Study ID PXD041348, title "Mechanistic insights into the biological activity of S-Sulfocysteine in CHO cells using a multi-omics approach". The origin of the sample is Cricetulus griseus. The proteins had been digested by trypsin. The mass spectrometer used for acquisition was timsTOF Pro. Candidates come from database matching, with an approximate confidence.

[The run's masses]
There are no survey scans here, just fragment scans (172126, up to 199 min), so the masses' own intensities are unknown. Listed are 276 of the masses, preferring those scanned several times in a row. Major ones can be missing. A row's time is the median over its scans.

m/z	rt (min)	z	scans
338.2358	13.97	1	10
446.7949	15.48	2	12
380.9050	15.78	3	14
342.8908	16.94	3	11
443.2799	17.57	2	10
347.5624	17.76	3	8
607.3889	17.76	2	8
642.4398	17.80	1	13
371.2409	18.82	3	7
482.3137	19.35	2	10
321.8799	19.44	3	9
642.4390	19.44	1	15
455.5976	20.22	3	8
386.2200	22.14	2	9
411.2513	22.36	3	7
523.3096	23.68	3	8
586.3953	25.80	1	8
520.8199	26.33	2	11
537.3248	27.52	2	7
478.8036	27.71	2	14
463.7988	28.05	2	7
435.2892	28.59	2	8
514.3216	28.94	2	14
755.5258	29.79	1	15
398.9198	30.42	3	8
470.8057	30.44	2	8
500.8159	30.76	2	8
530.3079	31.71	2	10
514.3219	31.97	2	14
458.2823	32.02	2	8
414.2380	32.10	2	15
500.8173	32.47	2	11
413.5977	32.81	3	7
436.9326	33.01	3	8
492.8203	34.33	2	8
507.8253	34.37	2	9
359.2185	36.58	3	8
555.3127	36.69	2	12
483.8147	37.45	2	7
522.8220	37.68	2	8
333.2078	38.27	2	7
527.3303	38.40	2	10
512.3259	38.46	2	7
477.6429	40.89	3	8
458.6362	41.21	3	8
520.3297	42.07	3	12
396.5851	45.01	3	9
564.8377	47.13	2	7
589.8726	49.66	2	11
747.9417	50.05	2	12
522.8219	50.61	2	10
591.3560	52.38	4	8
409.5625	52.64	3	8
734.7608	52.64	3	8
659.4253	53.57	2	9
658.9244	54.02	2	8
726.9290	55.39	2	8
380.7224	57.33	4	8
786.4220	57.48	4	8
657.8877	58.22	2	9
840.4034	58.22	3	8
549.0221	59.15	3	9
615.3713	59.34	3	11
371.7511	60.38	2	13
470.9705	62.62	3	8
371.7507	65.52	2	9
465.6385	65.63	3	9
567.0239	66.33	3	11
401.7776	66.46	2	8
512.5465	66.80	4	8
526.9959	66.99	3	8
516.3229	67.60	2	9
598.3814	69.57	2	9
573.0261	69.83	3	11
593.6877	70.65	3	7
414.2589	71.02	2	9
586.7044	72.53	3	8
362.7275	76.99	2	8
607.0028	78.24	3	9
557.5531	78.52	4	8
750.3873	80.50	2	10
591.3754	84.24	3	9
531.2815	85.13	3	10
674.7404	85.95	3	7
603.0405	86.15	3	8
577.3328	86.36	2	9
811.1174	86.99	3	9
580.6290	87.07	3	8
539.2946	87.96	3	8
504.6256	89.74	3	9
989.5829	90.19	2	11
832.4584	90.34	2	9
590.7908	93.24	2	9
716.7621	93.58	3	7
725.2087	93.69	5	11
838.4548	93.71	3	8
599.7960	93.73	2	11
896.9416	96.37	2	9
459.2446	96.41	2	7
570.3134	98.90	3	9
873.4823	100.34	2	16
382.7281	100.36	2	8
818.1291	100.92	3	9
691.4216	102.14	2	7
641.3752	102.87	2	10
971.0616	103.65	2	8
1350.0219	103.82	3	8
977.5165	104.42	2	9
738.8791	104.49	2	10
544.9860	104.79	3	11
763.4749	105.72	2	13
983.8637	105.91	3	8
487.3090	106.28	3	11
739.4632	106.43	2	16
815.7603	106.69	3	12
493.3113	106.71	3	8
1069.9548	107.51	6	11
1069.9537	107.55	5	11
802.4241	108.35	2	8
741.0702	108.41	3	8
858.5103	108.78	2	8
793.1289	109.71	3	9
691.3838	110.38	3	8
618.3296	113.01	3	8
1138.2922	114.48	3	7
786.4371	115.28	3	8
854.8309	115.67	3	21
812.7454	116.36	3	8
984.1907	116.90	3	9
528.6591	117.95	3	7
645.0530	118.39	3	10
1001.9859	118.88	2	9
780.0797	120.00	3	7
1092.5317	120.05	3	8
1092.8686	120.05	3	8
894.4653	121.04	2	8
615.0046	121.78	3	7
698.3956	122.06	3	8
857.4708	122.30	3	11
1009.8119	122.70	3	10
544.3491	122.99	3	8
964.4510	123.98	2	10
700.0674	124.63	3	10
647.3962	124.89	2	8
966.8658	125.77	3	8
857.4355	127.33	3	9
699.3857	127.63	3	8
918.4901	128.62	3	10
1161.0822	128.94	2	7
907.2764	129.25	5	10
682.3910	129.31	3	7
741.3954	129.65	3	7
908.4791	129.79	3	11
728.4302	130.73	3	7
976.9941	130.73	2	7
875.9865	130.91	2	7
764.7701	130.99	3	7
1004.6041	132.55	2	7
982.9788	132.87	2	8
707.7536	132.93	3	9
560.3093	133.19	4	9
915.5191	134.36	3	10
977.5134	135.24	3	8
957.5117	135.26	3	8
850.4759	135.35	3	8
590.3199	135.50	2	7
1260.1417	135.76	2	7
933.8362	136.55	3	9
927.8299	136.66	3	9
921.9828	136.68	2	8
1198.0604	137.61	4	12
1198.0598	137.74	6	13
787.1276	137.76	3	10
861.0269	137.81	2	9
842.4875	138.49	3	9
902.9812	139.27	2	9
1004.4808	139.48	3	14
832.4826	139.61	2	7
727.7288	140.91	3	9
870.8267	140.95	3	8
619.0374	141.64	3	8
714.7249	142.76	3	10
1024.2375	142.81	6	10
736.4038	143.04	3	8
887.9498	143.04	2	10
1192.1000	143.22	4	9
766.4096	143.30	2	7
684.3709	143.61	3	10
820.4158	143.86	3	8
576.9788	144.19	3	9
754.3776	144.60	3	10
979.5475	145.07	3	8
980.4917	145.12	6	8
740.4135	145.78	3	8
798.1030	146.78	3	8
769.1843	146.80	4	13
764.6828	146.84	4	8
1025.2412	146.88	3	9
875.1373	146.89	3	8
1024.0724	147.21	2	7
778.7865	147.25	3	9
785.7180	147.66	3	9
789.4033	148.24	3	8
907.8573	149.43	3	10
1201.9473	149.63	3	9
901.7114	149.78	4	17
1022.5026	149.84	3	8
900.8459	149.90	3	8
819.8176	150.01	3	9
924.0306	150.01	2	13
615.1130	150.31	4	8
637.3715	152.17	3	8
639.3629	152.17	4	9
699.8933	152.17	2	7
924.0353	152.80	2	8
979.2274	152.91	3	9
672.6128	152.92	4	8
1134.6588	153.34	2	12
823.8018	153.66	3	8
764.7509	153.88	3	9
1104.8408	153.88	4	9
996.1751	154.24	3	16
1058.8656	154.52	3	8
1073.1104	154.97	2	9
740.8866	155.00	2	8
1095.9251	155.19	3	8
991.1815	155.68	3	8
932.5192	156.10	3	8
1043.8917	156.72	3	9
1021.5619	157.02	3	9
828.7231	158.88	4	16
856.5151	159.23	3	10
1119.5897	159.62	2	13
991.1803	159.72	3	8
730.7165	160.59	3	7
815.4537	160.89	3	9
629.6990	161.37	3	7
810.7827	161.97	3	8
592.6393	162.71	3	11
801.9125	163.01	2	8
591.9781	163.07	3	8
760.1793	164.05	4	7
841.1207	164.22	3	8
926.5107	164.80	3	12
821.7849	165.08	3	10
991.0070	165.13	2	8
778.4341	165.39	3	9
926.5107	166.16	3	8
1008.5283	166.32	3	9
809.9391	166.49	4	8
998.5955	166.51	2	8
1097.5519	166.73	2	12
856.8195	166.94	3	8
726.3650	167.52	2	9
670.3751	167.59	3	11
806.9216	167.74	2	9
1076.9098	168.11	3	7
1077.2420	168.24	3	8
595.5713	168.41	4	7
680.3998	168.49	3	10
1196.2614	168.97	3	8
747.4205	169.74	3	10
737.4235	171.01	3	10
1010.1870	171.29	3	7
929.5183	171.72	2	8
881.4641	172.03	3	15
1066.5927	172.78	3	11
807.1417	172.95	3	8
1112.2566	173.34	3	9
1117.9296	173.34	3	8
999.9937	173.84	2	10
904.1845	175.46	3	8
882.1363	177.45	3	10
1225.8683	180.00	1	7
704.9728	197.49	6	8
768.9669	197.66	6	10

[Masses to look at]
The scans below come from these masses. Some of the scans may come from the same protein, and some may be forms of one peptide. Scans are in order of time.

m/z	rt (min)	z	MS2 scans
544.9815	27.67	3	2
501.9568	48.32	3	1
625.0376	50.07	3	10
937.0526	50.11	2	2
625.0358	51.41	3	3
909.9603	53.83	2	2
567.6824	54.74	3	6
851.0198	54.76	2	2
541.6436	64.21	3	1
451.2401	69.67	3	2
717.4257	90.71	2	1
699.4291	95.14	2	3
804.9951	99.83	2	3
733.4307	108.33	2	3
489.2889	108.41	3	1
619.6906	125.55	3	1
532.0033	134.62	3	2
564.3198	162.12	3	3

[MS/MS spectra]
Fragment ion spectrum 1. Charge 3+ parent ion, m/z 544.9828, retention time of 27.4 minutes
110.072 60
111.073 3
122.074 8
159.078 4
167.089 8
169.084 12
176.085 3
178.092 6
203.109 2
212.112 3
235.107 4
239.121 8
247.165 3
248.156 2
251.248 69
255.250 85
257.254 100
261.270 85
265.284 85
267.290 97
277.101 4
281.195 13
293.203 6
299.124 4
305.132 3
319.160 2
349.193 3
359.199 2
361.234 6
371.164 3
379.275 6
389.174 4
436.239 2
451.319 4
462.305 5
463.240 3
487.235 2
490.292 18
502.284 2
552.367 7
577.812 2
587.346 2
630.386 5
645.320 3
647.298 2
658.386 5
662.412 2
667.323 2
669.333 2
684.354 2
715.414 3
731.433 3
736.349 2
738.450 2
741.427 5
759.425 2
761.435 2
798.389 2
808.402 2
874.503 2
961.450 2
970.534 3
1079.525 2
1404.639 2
Annotated peaks: 451.319 y1 +K[TMTpro]; 552.367 y2 +T; 874.503 y5 +HGQ; 490.292 b2 +[TMTpro]-GQ; 587.346 b3 +P; 658.386 b4 +A; 759.425 b5 +T; 662.412 y3-18; 741.427 b5-18; 462.305 a2; 630.386 a4; 731.433 a5; 110.072 H immonium
Proposed sequence: [TMTpro]-GQPATHGQTK[TMTpro] (0.90)

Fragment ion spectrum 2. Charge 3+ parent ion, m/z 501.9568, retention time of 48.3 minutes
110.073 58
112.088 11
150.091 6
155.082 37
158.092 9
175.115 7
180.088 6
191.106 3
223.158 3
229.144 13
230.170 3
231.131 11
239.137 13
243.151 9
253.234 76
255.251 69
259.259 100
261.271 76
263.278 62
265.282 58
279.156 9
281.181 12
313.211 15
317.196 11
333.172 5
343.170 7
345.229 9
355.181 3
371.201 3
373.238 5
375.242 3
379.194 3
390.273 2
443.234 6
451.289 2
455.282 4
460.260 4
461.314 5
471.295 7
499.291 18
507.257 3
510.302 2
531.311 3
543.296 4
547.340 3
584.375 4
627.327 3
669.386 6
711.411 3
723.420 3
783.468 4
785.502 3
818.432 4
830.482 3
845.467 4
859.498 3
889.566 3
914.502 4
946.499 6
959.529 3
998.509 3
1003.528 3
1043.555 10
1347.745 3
Annotated peaks: 345.229 y3 +VAR; 460.260 y4 +D; 818.432 y8; 946.499 y10 +GA; 1043.555 y11 +P; 461.314 b1 +[TMTpro]-R; 158.092 y1-17; 443.234 y4-17; 112.088 R-17 immonium
Proposed sequence: [TMTpro]-RPGAISTGDVAR (0.90)

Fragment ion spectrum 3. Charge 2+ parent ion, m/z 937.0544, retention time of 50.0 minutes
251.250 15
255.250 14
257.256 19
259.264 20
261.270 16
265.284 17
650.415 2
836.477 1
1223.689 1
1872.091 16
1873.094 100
Annotated peaks: 650.415 y4; 836.477 y6 +AD; 1223.689 b7; 1873.094 prec
Proposed sequence: [TMTpro]-K[TMTpro]AGGDADGAAK[TMTpro] (0.60)

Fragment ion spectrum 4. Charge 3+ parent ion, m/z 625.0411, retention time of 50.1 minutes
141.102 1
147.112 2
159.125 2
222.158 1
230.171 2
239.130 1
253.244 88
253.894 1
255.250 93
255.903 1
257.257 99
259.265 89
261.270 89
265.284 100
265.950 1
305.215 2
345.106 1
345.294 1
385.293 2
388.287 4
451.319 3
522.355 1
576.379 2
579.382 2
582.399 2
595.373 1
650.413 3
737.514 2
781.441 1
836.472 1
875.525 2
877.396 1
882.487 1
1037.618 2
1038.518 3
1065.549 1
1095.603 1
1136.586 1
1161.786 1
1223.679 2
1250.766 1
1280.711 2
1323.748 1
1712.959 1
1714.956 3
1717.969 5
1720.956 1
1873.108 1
Annotated peaks: 451.319 y1 +K[TMTpro]; 522.355 y2 +A; 650.413 y4 +GA; 836.472 y6 +AD; 1065.549 y9 +GGD; 1136.586 y10 +A; 737.514 b1 +[TMTpro]-K[TMTpro]; 1037.618 b5; 1223.679 b7 +AD; 1280.711 b8 +G; 305.215 intact tag
Proposed sequence: [TMTpro]-K[TMTpro]AGGDADGAAK[TMTpro] (0.90)

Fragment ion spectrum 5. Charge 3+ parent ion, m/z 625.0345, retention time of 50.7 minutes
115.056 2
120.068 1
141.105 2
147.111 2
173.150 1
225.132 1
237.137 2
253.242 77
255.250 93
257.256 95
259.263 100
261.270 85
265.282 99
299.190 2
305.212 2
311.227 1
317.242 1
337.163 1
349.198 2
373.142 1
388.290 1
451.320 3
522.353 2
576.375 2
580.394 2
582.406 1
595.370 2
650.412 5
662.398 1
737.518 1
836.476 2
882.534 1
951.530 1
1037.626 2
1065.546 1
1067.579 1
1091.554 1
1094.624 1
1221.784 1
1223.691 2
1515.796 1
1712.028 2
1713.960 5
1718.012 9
Same precursor as scan 4. Shared peaks include scan 4's b1, b5, b7, y1, y2, y4, y6 and y9.
Annotated peaks: 451.320 y1 +K[TMTpro]; 522.353 y2 +A; 650.412 y4 +GA; 836.476 y6 +AD; 1065.546 y9 +GGD; 737.518 b1 +[TMTpro]-K[TMTpro]; 1037.626 b5; 1223.691 b7 +AD; 576.375 y3-17; 305.212 intact tag
Proposed sequence: [TMTpro]-K[TMTpro]AGGDADGAAK[TMTpro] (0.90)

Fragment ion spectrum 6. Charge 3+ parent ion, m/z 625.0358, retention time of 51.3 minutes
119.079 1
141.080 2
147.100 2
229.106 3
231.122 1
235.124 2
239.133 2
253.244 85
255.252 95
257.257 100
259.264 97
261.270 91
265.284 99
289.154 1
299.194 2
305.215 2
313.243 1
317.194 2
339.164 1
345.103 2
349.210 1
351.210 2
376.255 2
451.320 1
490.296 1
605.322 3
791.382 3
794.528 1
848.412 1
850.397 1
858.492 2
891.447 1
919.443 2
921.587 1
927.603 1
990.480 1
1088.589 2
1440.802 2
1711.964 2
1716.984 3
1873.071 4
Annotated peaks: 451.320 y1 +K[TMTpro]; 376.255 b1 +[TMTpro]-A; 490.296 b3 +GG; 605.322 b4 +D; 791.382 b6 +AD; 848.412 b7 +G; 919.443 b8 +A; 990.480 b9 +A; 891.447 a8; 305.215 intact tag
Proposed sequence: [TMTpro]-AGGDADGAAK[TMTpro]K[TMTpro] (0.90)

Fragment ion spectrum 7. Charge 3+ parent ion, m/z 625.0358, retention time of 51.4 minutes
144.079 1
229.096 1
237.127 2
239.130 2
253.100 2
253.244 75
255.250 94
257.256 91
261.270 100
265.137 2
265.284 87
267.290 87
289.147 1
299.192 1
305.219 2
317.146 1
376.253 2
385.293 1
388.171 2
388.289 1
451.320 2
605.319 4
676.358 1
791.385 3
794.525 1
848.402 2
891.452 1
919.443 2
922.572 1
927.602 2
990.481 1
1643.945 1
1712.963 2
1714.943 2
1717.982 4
Same precursor as scan 6 and at about the same time. The peaks in common include that scan's b1, b4, b6, b7, b8, b9 and y1.
Annotated peaks: 451.320 y1 +K[TMTpro]; 376.253 b1 +[TMTpro]-A; 605.319 b4 +GGD; 676.358 b5 +A; 791.385 b6 +D; 848.402 b7 +G; 919.443 b8 +A; 990.481 b9 +A; 891.452 a8
Proposed sequence: [TMTpro]-AGGDADGAAK[TMTpro]K[TMTpro] (0.90)

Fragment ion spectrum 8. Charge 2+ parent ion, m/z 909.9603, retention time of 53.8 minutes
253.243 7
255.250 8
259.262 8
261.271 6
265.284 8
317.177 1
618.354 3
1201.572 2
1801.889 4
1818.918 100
Annotated peaks: 1201.572 y12; 618.354 b3 +[TMTpro]-NQA; 1818.918 prec
Proposed sequence: [TMTpro]-NQAPGQAGASQWGSR (0.60)

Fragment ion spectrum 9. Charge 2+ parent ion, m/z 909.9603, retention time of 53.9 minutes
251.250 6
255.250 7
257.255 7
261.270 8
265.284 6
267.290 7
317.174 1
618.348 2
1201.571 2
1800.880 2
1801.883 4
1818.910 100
Annotated peaks: 1201.571 y12; 618.348 b3 +[TMTpro]-NQA; 1818.910 prec
Proposed sequence: [TMTpro]-NQAPGQAGASQWGSR (0.60)

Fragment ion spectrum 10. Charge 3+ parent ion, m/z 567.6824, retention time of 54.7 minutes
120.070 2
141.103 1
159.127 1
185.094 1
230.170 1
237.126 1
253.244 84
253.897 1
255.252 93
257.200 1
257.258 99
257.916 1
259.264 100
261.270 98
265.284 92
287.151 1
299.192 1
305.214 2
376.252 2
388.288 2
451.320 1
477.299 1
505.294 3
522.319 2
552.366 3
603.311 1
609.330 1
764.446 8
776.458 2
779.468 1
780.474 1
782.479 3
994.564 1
Annotated peaks: 451.320 y1 +K[TMTpro]; 552.366 y2 +T; 764.446 y4 +PD; 376.252 b1 +[TMTpro]-A; 505.294 b2 +E; 477.299 a2; 305.214 intact tag
Proposed sequence: [TMTpro]-AEK[TMTpro]PDTK[TMTpro] (0.90)

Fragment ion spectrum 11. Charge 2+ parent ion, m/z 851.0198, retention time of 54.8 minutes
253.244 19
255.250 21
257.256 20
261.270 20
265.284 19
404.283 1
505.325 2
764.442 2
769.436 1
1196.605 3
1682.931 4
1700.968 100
Annotated peaks: 764.442 y4
Proposed sequence: [TMTpro]-AEK[TMTpro]PDTK[TMTpro] (0.60)

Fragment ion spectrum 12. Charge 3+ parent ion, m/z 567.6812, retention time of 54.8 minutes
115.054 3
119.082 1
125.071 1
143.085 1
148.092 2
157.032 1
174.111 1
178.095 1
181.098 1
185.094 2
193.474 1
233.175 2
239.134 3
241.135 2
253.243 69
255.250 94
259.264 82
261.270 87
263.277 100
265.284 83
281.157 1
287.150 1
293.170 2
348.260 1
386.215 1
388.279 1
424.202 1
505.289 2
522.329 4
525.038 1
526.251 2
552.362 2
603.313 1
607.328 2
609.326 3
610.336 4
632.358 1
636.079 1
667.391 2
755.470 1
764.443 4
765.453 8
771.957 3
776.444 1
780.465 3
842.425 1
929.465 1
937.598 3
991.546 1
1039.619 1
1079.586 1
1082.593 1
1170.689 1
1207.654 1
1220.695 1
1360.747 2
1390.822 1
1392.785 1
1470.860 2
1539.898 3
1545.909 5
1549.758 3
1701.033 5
The same precursor as scan 10 and at about the same time. The peaks in common include that scan's b2, y2 and y4.
Annotated peaks: 552.362 y2 +TK[TMTpro]; 667.391 y3 +D; 764.443 y4 +P; 505.289 b2 +[TMTpro]-AE; 937.598 b3 +K[TMTpro]; 348.260 a1; 1701.033 prec
Proposed sequence: [TMTpro]-AEK[TMTpro]PDTK[TMTpro] (0.90)

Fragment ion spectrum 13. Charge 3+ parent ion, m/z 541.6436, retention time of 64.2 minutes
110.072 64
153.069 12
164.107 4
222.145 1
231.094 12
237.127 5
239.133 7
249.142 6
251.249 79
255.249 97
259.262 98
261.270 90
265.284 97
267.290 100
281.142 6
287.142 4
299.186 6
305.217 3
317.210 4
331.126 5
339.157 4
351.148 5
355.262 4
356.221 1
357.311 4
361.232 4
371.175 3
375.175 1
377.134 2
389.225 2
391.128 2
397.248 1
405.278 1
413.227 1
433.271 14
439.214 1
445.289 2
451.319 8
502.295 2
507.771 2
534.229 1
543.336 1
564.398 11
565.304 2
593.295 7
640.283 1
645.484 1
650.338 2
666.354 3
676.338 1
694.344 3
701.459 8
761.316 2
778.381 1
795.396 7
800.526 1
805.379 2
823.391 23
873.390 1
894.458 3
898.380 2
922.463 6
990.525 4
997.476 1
Annotated peaks: 451.319 y1 +K[TMTpro]; 564.398 y2 +L; 701.459 y3 +H; 800.526 y4 +V; 433.271 b1 +[TMTpro]-Q; 593.295 b2 +C[Carbamidomethyl]; 694.344 b3 +T; 823.391 b4 +E; 922.463 b5 +V; 676.338 b3-18; 805.379 b4-18; 405.278 a1; 565.304 a2; 666.354 a3; 795.396 a4; 894.458 a5; 110.072 H immonium
Proposed sequence: [TMTpro]-QC[Carbamidomethyl]TEVHLK[TMTpro] (0.99)

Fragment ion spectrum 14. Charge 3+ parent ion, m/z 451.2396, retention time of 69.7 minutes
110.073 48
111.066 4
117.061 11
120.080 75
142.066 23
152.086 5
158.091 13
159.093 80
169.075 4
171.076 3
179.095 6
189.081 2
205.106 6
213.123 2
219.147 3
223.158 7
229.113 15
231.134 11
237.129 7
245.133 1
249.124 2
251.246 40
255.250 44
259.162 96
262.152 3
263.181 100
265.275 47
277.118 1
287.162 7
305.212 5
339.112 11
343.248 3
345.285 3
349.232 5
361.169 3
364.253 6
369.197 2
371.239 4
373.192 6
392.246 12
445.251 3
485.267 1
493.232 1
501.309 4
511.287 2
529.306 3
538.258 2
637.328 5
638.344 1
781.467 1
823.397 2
Annotated peaks: 262.152 y2 +SR; 538.258 y4 +FE; 637.328 y5 +V; 823.397 y6 +W; 392.246 b1 +[TMTpro]-S; 529.306 b2 +H; 158.091 y1-17; 511.287 b2-18; 364.253 a1; 501.309 a2; 110.073 H immonium; 120.080 F immonium; 159.093 W immonium; 305.212 intact tag
Proposed sequence: [TMTpro]-SHWVFESR (0.95)

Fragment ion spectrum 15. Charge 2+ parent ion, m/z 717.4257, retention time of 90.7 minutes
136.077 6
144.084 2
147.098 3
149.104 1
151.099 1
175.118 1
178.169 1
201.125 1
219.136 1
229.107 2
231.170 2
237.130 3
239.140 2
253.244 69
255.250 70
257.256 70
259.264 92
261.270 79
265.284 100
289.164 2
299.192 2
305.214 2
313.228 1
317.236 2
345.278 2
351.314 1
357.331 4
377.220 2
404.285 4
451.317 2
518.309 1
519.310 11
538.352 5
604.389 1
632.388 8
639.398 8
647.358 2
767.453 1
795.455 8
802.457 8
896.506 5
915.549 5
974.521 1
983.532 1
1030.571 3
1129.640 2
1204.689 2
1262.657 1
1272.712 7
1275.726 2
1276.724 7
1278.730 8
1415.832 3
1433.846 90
Annotated peaks: 451.317 y1 +K[TMTpro]; 639.398 y3 +ST; 802.457 y4 +Y; 915.549 y5 +I; 519.310 b2 +[TMTpro]-DV; 632.388 b3 +I; 795.455 b4 +Y; 983.532 b6 +ST; 604.389 a3; 1433.846 prec; 136.077 Y immonium; 305.214 intact tag
Proposed sequence: [TMTpro]-DVIYSTK[TMTpro] (0.20) or [TMTpro]-VDIYSTK[TMTpro] (0.15) or [TMTpro]-DVIYTSK[TMTpro] (0.05)
Two adjacent residues could be the other way round.

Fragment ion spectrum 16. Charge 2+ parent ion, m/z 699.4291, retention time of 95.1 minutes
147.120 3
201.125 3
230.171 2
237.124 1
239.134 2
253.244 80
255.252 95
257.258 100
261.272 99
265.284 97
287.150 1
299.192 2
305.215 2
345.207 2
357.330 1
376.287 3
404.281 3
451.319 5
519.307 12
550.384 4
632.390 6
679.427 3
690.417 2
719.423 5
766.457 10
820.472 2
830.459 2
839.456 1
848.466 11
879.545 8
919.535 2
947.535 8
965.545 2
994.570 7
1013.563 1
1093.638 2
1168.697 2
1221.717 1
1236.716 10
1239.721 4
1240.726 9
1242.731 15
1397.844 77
Annotated peaks: 451.319 y1 +K[TMTpro]; 550.384 y2 +V; 679.427 y3 +E; 766.457 y4 +S; 879.545 y5 +I; 994.570 y6 +D; 404.281 b1 +[TMTpro]-V; 519.307 b2 +D; 632.390 b3 +I; 719.423 b4 +S; 848.466 b5 +E; 947.535 b6 +V; 830.459 b5-18; 376.287 a1; 820.472 a5; 919.535 a6; 690.417 prec-18^2+; 1397.844 prec; 305.215 intact tag
Proposed sequence: [TMTpro]-VDISEVK[TMTpro] (0.90)

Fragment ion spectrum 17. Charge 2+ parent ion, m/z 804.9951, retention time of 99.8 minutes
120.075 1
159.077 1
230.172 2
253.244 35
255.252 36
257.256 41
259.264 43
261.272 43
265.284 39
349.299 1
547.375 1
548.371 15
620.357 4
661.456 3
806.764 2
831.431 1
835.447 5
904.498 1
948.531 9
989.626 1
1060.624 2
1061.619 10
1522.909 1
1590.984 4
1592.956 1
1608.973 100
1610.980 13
Annotated peaks: 548.371 y2 +PK[TMTpro]; 661.456 y3 +L; 989.626 y6 +SQL; 620.357 b3 +[TMTpro]-TVD; 835.447 b5 +SQ; 948.531 b6 +L; 1061.619 b7 +L; 1608.973 prec
Proposed sequence: [TMTpro]-TVDSQLLPK[TMTpro] (0.90)

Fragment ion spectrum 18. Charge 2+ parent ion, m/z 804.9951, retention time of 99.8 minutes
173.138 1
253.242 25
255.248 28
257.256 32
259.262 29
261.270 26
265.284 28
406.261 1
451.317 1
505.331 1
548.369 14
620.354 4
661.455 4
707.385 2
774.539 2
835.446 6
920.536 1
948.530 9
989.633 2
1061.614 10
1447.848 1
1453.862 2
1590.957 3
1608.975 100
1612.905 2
Same precursor as scan 17 and at about the same time. Shared peaks include that scan's b3, b5, b6, b7, y2, y3 and y6.
Annotated peaks: 451.317 y1 +K[TMTpro]; 548.369 y2 +P; 661.455 y3 +L; 774.539 y4 +L; 989.633 y6 +SQ; 406.261 b1 +[TMTpro]-T; 505.331 b2 +V; 620.354 b3 +D; 707.385 b4 +S; 835.446 b5 +Q; 948.530 b6 +L; 1061.614 b7 +L; 920.536 a6; 1608.975 prec
Proposed sequence: [TMTpro]-TVDSQLLPK[TMTpro] (0.99)

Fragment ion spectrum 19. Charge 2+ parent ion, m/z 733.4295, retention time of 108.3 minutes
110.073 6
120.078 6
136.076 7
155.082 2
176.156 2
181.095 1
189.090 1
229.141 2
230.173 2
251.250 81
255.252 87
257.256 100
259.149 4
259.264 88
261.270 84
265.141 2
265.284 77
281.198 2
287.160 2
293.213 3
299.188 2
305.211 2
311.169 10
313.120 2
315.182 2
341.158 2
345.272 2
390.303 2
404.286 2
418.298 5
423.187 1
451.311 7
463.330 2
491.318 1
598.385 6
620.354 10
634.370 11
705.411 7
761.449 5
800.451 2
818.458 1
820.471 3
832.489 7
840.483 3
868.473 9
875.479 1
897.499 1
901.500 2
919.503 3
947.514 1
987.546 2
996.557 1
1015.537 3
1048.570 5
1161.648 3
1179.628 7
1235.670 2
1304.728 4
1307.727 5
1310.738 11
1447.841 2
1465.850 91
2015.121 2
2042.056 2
Annotated peaks: 451.311 y1 +K[TMTpro]; 598.385 y2 +F; 761.449 y3 +Y; 832.489 y4 +A; 947.514 y5 +D; 1048.570 y6 +T; 418.298 b1 +[TMTpro]-L; 634.370 b3 +TD; 705.411 b4 +A; 868.473 b5 +Y; 1015.537 b6 +F; 390.303 a1; 840.483 a5; 987.546 a6; 1465.850 prec; 120.078 F immonium; 136.076 Y immonium
Proposed sequence: [TMTpro]-LTDAYFK[TMTpro] (0.90)

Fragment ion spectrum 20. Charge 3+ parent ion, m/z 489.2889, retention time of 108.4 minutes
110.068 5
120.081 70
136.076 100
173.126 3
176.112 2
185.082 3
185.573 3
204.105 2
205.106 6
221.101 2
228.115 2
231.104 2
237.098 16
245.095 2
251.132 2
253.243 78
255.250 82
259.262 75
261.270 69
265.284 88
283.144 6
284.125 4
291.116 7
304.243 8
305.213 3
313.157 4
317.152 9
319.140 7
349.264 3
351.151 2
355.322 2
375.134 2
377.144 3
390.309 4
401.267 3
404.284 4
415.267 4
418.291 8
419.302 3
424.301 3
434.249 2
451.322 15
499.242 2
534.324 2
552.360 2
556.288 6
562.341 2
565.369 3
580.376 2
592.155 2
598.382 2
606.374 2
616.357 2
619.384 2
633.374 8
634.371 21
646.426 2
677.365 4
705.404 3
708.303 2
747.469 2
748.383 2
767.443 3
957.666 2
Same neutral mass as scan 19, in a different charge state and at about the same time. Recurring here: scan 19's b1, b3, b4, y1 and y2.
Annotated peaks: 451.322 y1 +K[TMTpro]; 598.382 y2 +F; 418.291 b1 +[TMTpro]-L; 634.371 b3 +TD; 705.404 b4 +A; 580.376 y2-18; 616.357 b3-18; 390.309 a1; 606.374 a3; 120.081 F immonium; 136.076 Y immonium; 305.213 intact tag
Proposed sequence: [TMTpro]-LTDAYFK[TMTpro] (0.95)

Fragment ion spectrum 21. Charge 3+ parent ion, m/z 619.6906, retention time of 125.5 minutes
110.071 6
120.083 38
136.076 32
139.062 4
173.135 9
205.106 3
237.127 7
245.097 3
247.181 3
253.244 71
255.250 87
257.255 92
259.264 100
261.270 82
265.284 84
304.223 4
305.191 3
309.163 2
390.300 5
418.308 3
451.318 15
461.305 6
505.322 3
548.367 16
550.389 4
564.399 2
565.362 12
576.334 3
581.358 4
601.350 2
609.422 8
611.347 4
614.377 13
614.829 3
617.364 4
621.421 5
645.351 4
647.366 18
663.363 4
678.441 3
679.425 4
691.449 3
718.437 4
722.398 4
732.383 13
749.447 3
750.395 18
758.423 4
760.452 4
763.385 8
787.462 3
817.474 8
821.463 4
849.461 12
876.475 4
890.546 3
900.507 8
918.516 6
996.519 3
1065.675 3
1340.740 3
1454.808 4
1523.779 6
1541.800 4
Annotated peaks: 451.318 y1 +K[TMTpro]; 548.367 y2 +P; 461.305 b2 +[TMTpro]-GV; 576.334 b3 +D; 663.363 b4 +S; 750.395 b5 +S; 849.461 b6 +V; 996.519 b7 +F; 645.351 b4-18; 732.383 b5-18; 722.398 a5; 821.463 a6; 120.083 F immonium
Proposed sequence: [TMTpro]-GVDSSVFEALPK[TMTpro] (0.90)
Probable second peptide in the scan: [TMTpro]-LGGDLGTYVINK[TMTpro] (3+), giving 565.362 y2; 647.366 b4; 678.441 y3; 760.452 b5; 817.474 b6; 918.516 b7

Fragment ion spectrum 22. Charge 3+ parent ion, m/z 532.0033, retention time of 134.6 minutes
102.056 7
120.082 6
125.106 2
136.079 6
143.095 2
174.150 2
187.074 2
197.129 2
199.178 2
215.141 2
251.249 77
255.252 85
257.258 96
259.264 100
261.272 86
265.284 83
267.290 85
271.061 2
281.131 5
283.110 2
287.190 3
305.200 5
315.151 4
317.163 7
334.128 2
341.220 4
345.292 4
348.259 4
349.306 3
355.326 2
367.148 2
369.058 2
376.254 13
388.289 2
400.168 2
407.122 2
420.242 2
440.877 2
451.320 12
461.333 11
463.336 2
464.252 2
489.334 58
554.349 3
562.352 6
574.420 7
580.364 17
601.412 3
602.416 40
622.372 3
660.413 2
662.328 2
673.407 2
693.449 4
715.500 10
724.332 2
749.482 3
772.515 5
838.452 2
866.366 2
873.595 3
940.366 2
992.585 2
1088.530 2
Annotated peaks: 451.320 y1 +K[TMTpro]; 580.364 y2 +E; 693.449 y3 +L; 992.585 y6 +LGE; 376.254 b1 +[TMTpro]-A; 489.334 b2 +L; 602.416 b3 +I; 715.500 b4 +L; 772.515 b5 +G; 562.352 y2-18; 348.259 a1; 461.333 a2; 574.420 a3; 102.056 E immonium
Proposed sequence: [TMTpro]-ALILGELEK[TMTpro] (0.99)

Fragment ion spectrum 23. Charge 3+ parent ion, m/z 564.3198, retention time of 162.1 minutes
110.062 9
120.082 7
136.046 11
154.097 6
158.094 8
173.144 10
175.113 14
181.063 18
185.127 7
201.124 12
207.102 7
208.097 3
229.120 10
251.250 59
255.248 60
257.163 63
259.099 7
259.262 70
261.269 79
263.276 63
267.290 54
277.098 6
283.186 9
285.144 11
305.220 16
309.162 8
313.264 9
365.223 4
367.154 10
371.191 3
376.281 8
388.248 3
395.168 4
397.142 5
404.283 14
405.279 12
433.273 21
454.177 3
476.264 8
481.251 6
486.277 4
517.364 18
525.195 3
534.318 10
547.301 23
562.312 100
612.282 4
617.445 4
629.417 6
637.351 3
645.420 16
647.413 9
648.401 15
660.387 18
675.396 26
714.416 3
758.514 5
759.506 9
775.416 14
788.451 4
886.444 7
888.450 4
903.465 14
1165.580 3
Annotated peaks: 476.264 y4; 547.301 y5 +A; 660.387 y6 +L; 775.416 y7 +D; 903.465 y8 +Q; 433.273 b1 +[TMTpro]-Q; 562.312 b2 +E; 675.396 b3 +I; 158.094 y1-17; 257.163 y2-17; 886.444 y8-17; 405.279 a1; 534.318 a2; 647.413 a3; 371.191 internal DLAA
Proposed sequence: [TMTpro]-QEIIQDLAAMVR (0.99)

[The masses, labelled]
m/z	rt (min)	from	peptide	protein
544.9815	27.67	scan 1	[TMTpro]-GQPATHGQTK[TMTpro]	Mrpl3
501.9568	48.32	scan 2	[TMTpro]-RPGAISTGDVAR	Mrpl3
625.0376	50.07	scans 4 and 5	[TMTpro]-K[TMTpro]AGGDADGAAK[TMTpro]	60S ribosomal protein L6 (A0A3L7HPP8)
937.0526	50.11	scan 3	[TMTpro]-K[TMTpro]AGGDADGAAK[TMTpro] (uncertain)	60S ribosomal protein L6 (A0A3L7HPP8), if the peptide is right
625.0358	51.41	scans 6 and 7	[TMTpro]-AGGDADGAAK[TMTpro]K[TMTpro]	60S ribosomal protein L6 (A0A3L7HPP8)
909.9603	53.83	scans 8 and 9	[TMTpro]-NQAPGQAGASQWGSR (uncertain)	Dazap1, if the peptide is right
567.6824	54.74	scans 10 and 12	[TMTpro]-AEK[TMTpro]PDTK[TMTpro]	60S ribosomal protein L6 (A0A3L7HPP8)
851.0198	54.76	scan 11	[TMTpro]-AEK[TMTpro]PDTK[TMTpro] (uncertain)	60S ribosomal protein L6 (A0A3L7HPP8), if the peptide is right
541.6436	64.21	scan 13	[TMTpro]-QC[Carbamidomethyl]TEVHLK[TMTpro]	Ago2
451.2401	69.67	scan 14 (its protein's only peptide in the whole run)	[TMTpro]-SHWVFESR	Tvp23b (rests on one peptide)
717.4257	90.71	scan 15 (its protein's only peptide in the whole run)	[TMTpro]-DVIYSTK[TMTpro] (only a guess)	Adamdec1, if the peptide is right (rests on one peptide)
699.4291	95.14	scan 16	[TMTpro]-VDISEVK[TMTpro]	60S ribosomal protein L6 (A0A3L7HPP8)
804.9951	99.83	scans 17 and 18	[TMTpro]-TVDSQLLPK[TMTpro]	60S ribosomal protein L6 (A0A3L7HPP8)
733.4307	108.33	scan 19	[TMTpro]-LTDAYFK[TMTpro]	60S ribosomal protein L6 (A0A3L7HPP8)
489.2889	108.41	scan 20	[TMTpro]-LTDAYFK[TMTpro]	60S ribosomal protein L6 (A0A3L7HPP8)
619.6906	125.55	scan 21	[TMTpro]-GVDSSVFEALPK[TMTpro]	Oaf
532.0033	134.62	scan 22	[TMTpro]-ALILGELEK[TMTpro]	Oaf
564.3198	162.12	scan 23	[TMTpro]-QEIIQDLAAMVR	Ago2

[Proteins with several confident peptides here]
- Scans 1 and 2: 2 peptides of Large ribosomal subunit protein uL3m (Mrpl3, A0A8C2MBR8). These scans cover residues 226-235 and 239-250 of its 348 residues.
- Scans 4, 5, 6, 7, 10, 12, 16, 17, 18, 19 and 20: 6 peptides of 60S ribosomal protein L6 (LOC100770677, A0A3L7HPP8). These scans cover residues 6-12, 20-31, 204-210, 215-221 and 255-263 of its 291 residues. Scans 3 and 11 may belong here too.
- Scans 13 and 23: 2 peptides of Protein argonaute-2 (Ago2, A0A9J7GUR3). These scans cover residues 463-470 and 638-649 of its 861 residues.
- Scans 21 and 22: 2 peptides of Out at first protein homolog (Oaf, A0A3L7HUQ4). These scans cover residues 97-105 and 196-207 of its 281 residues.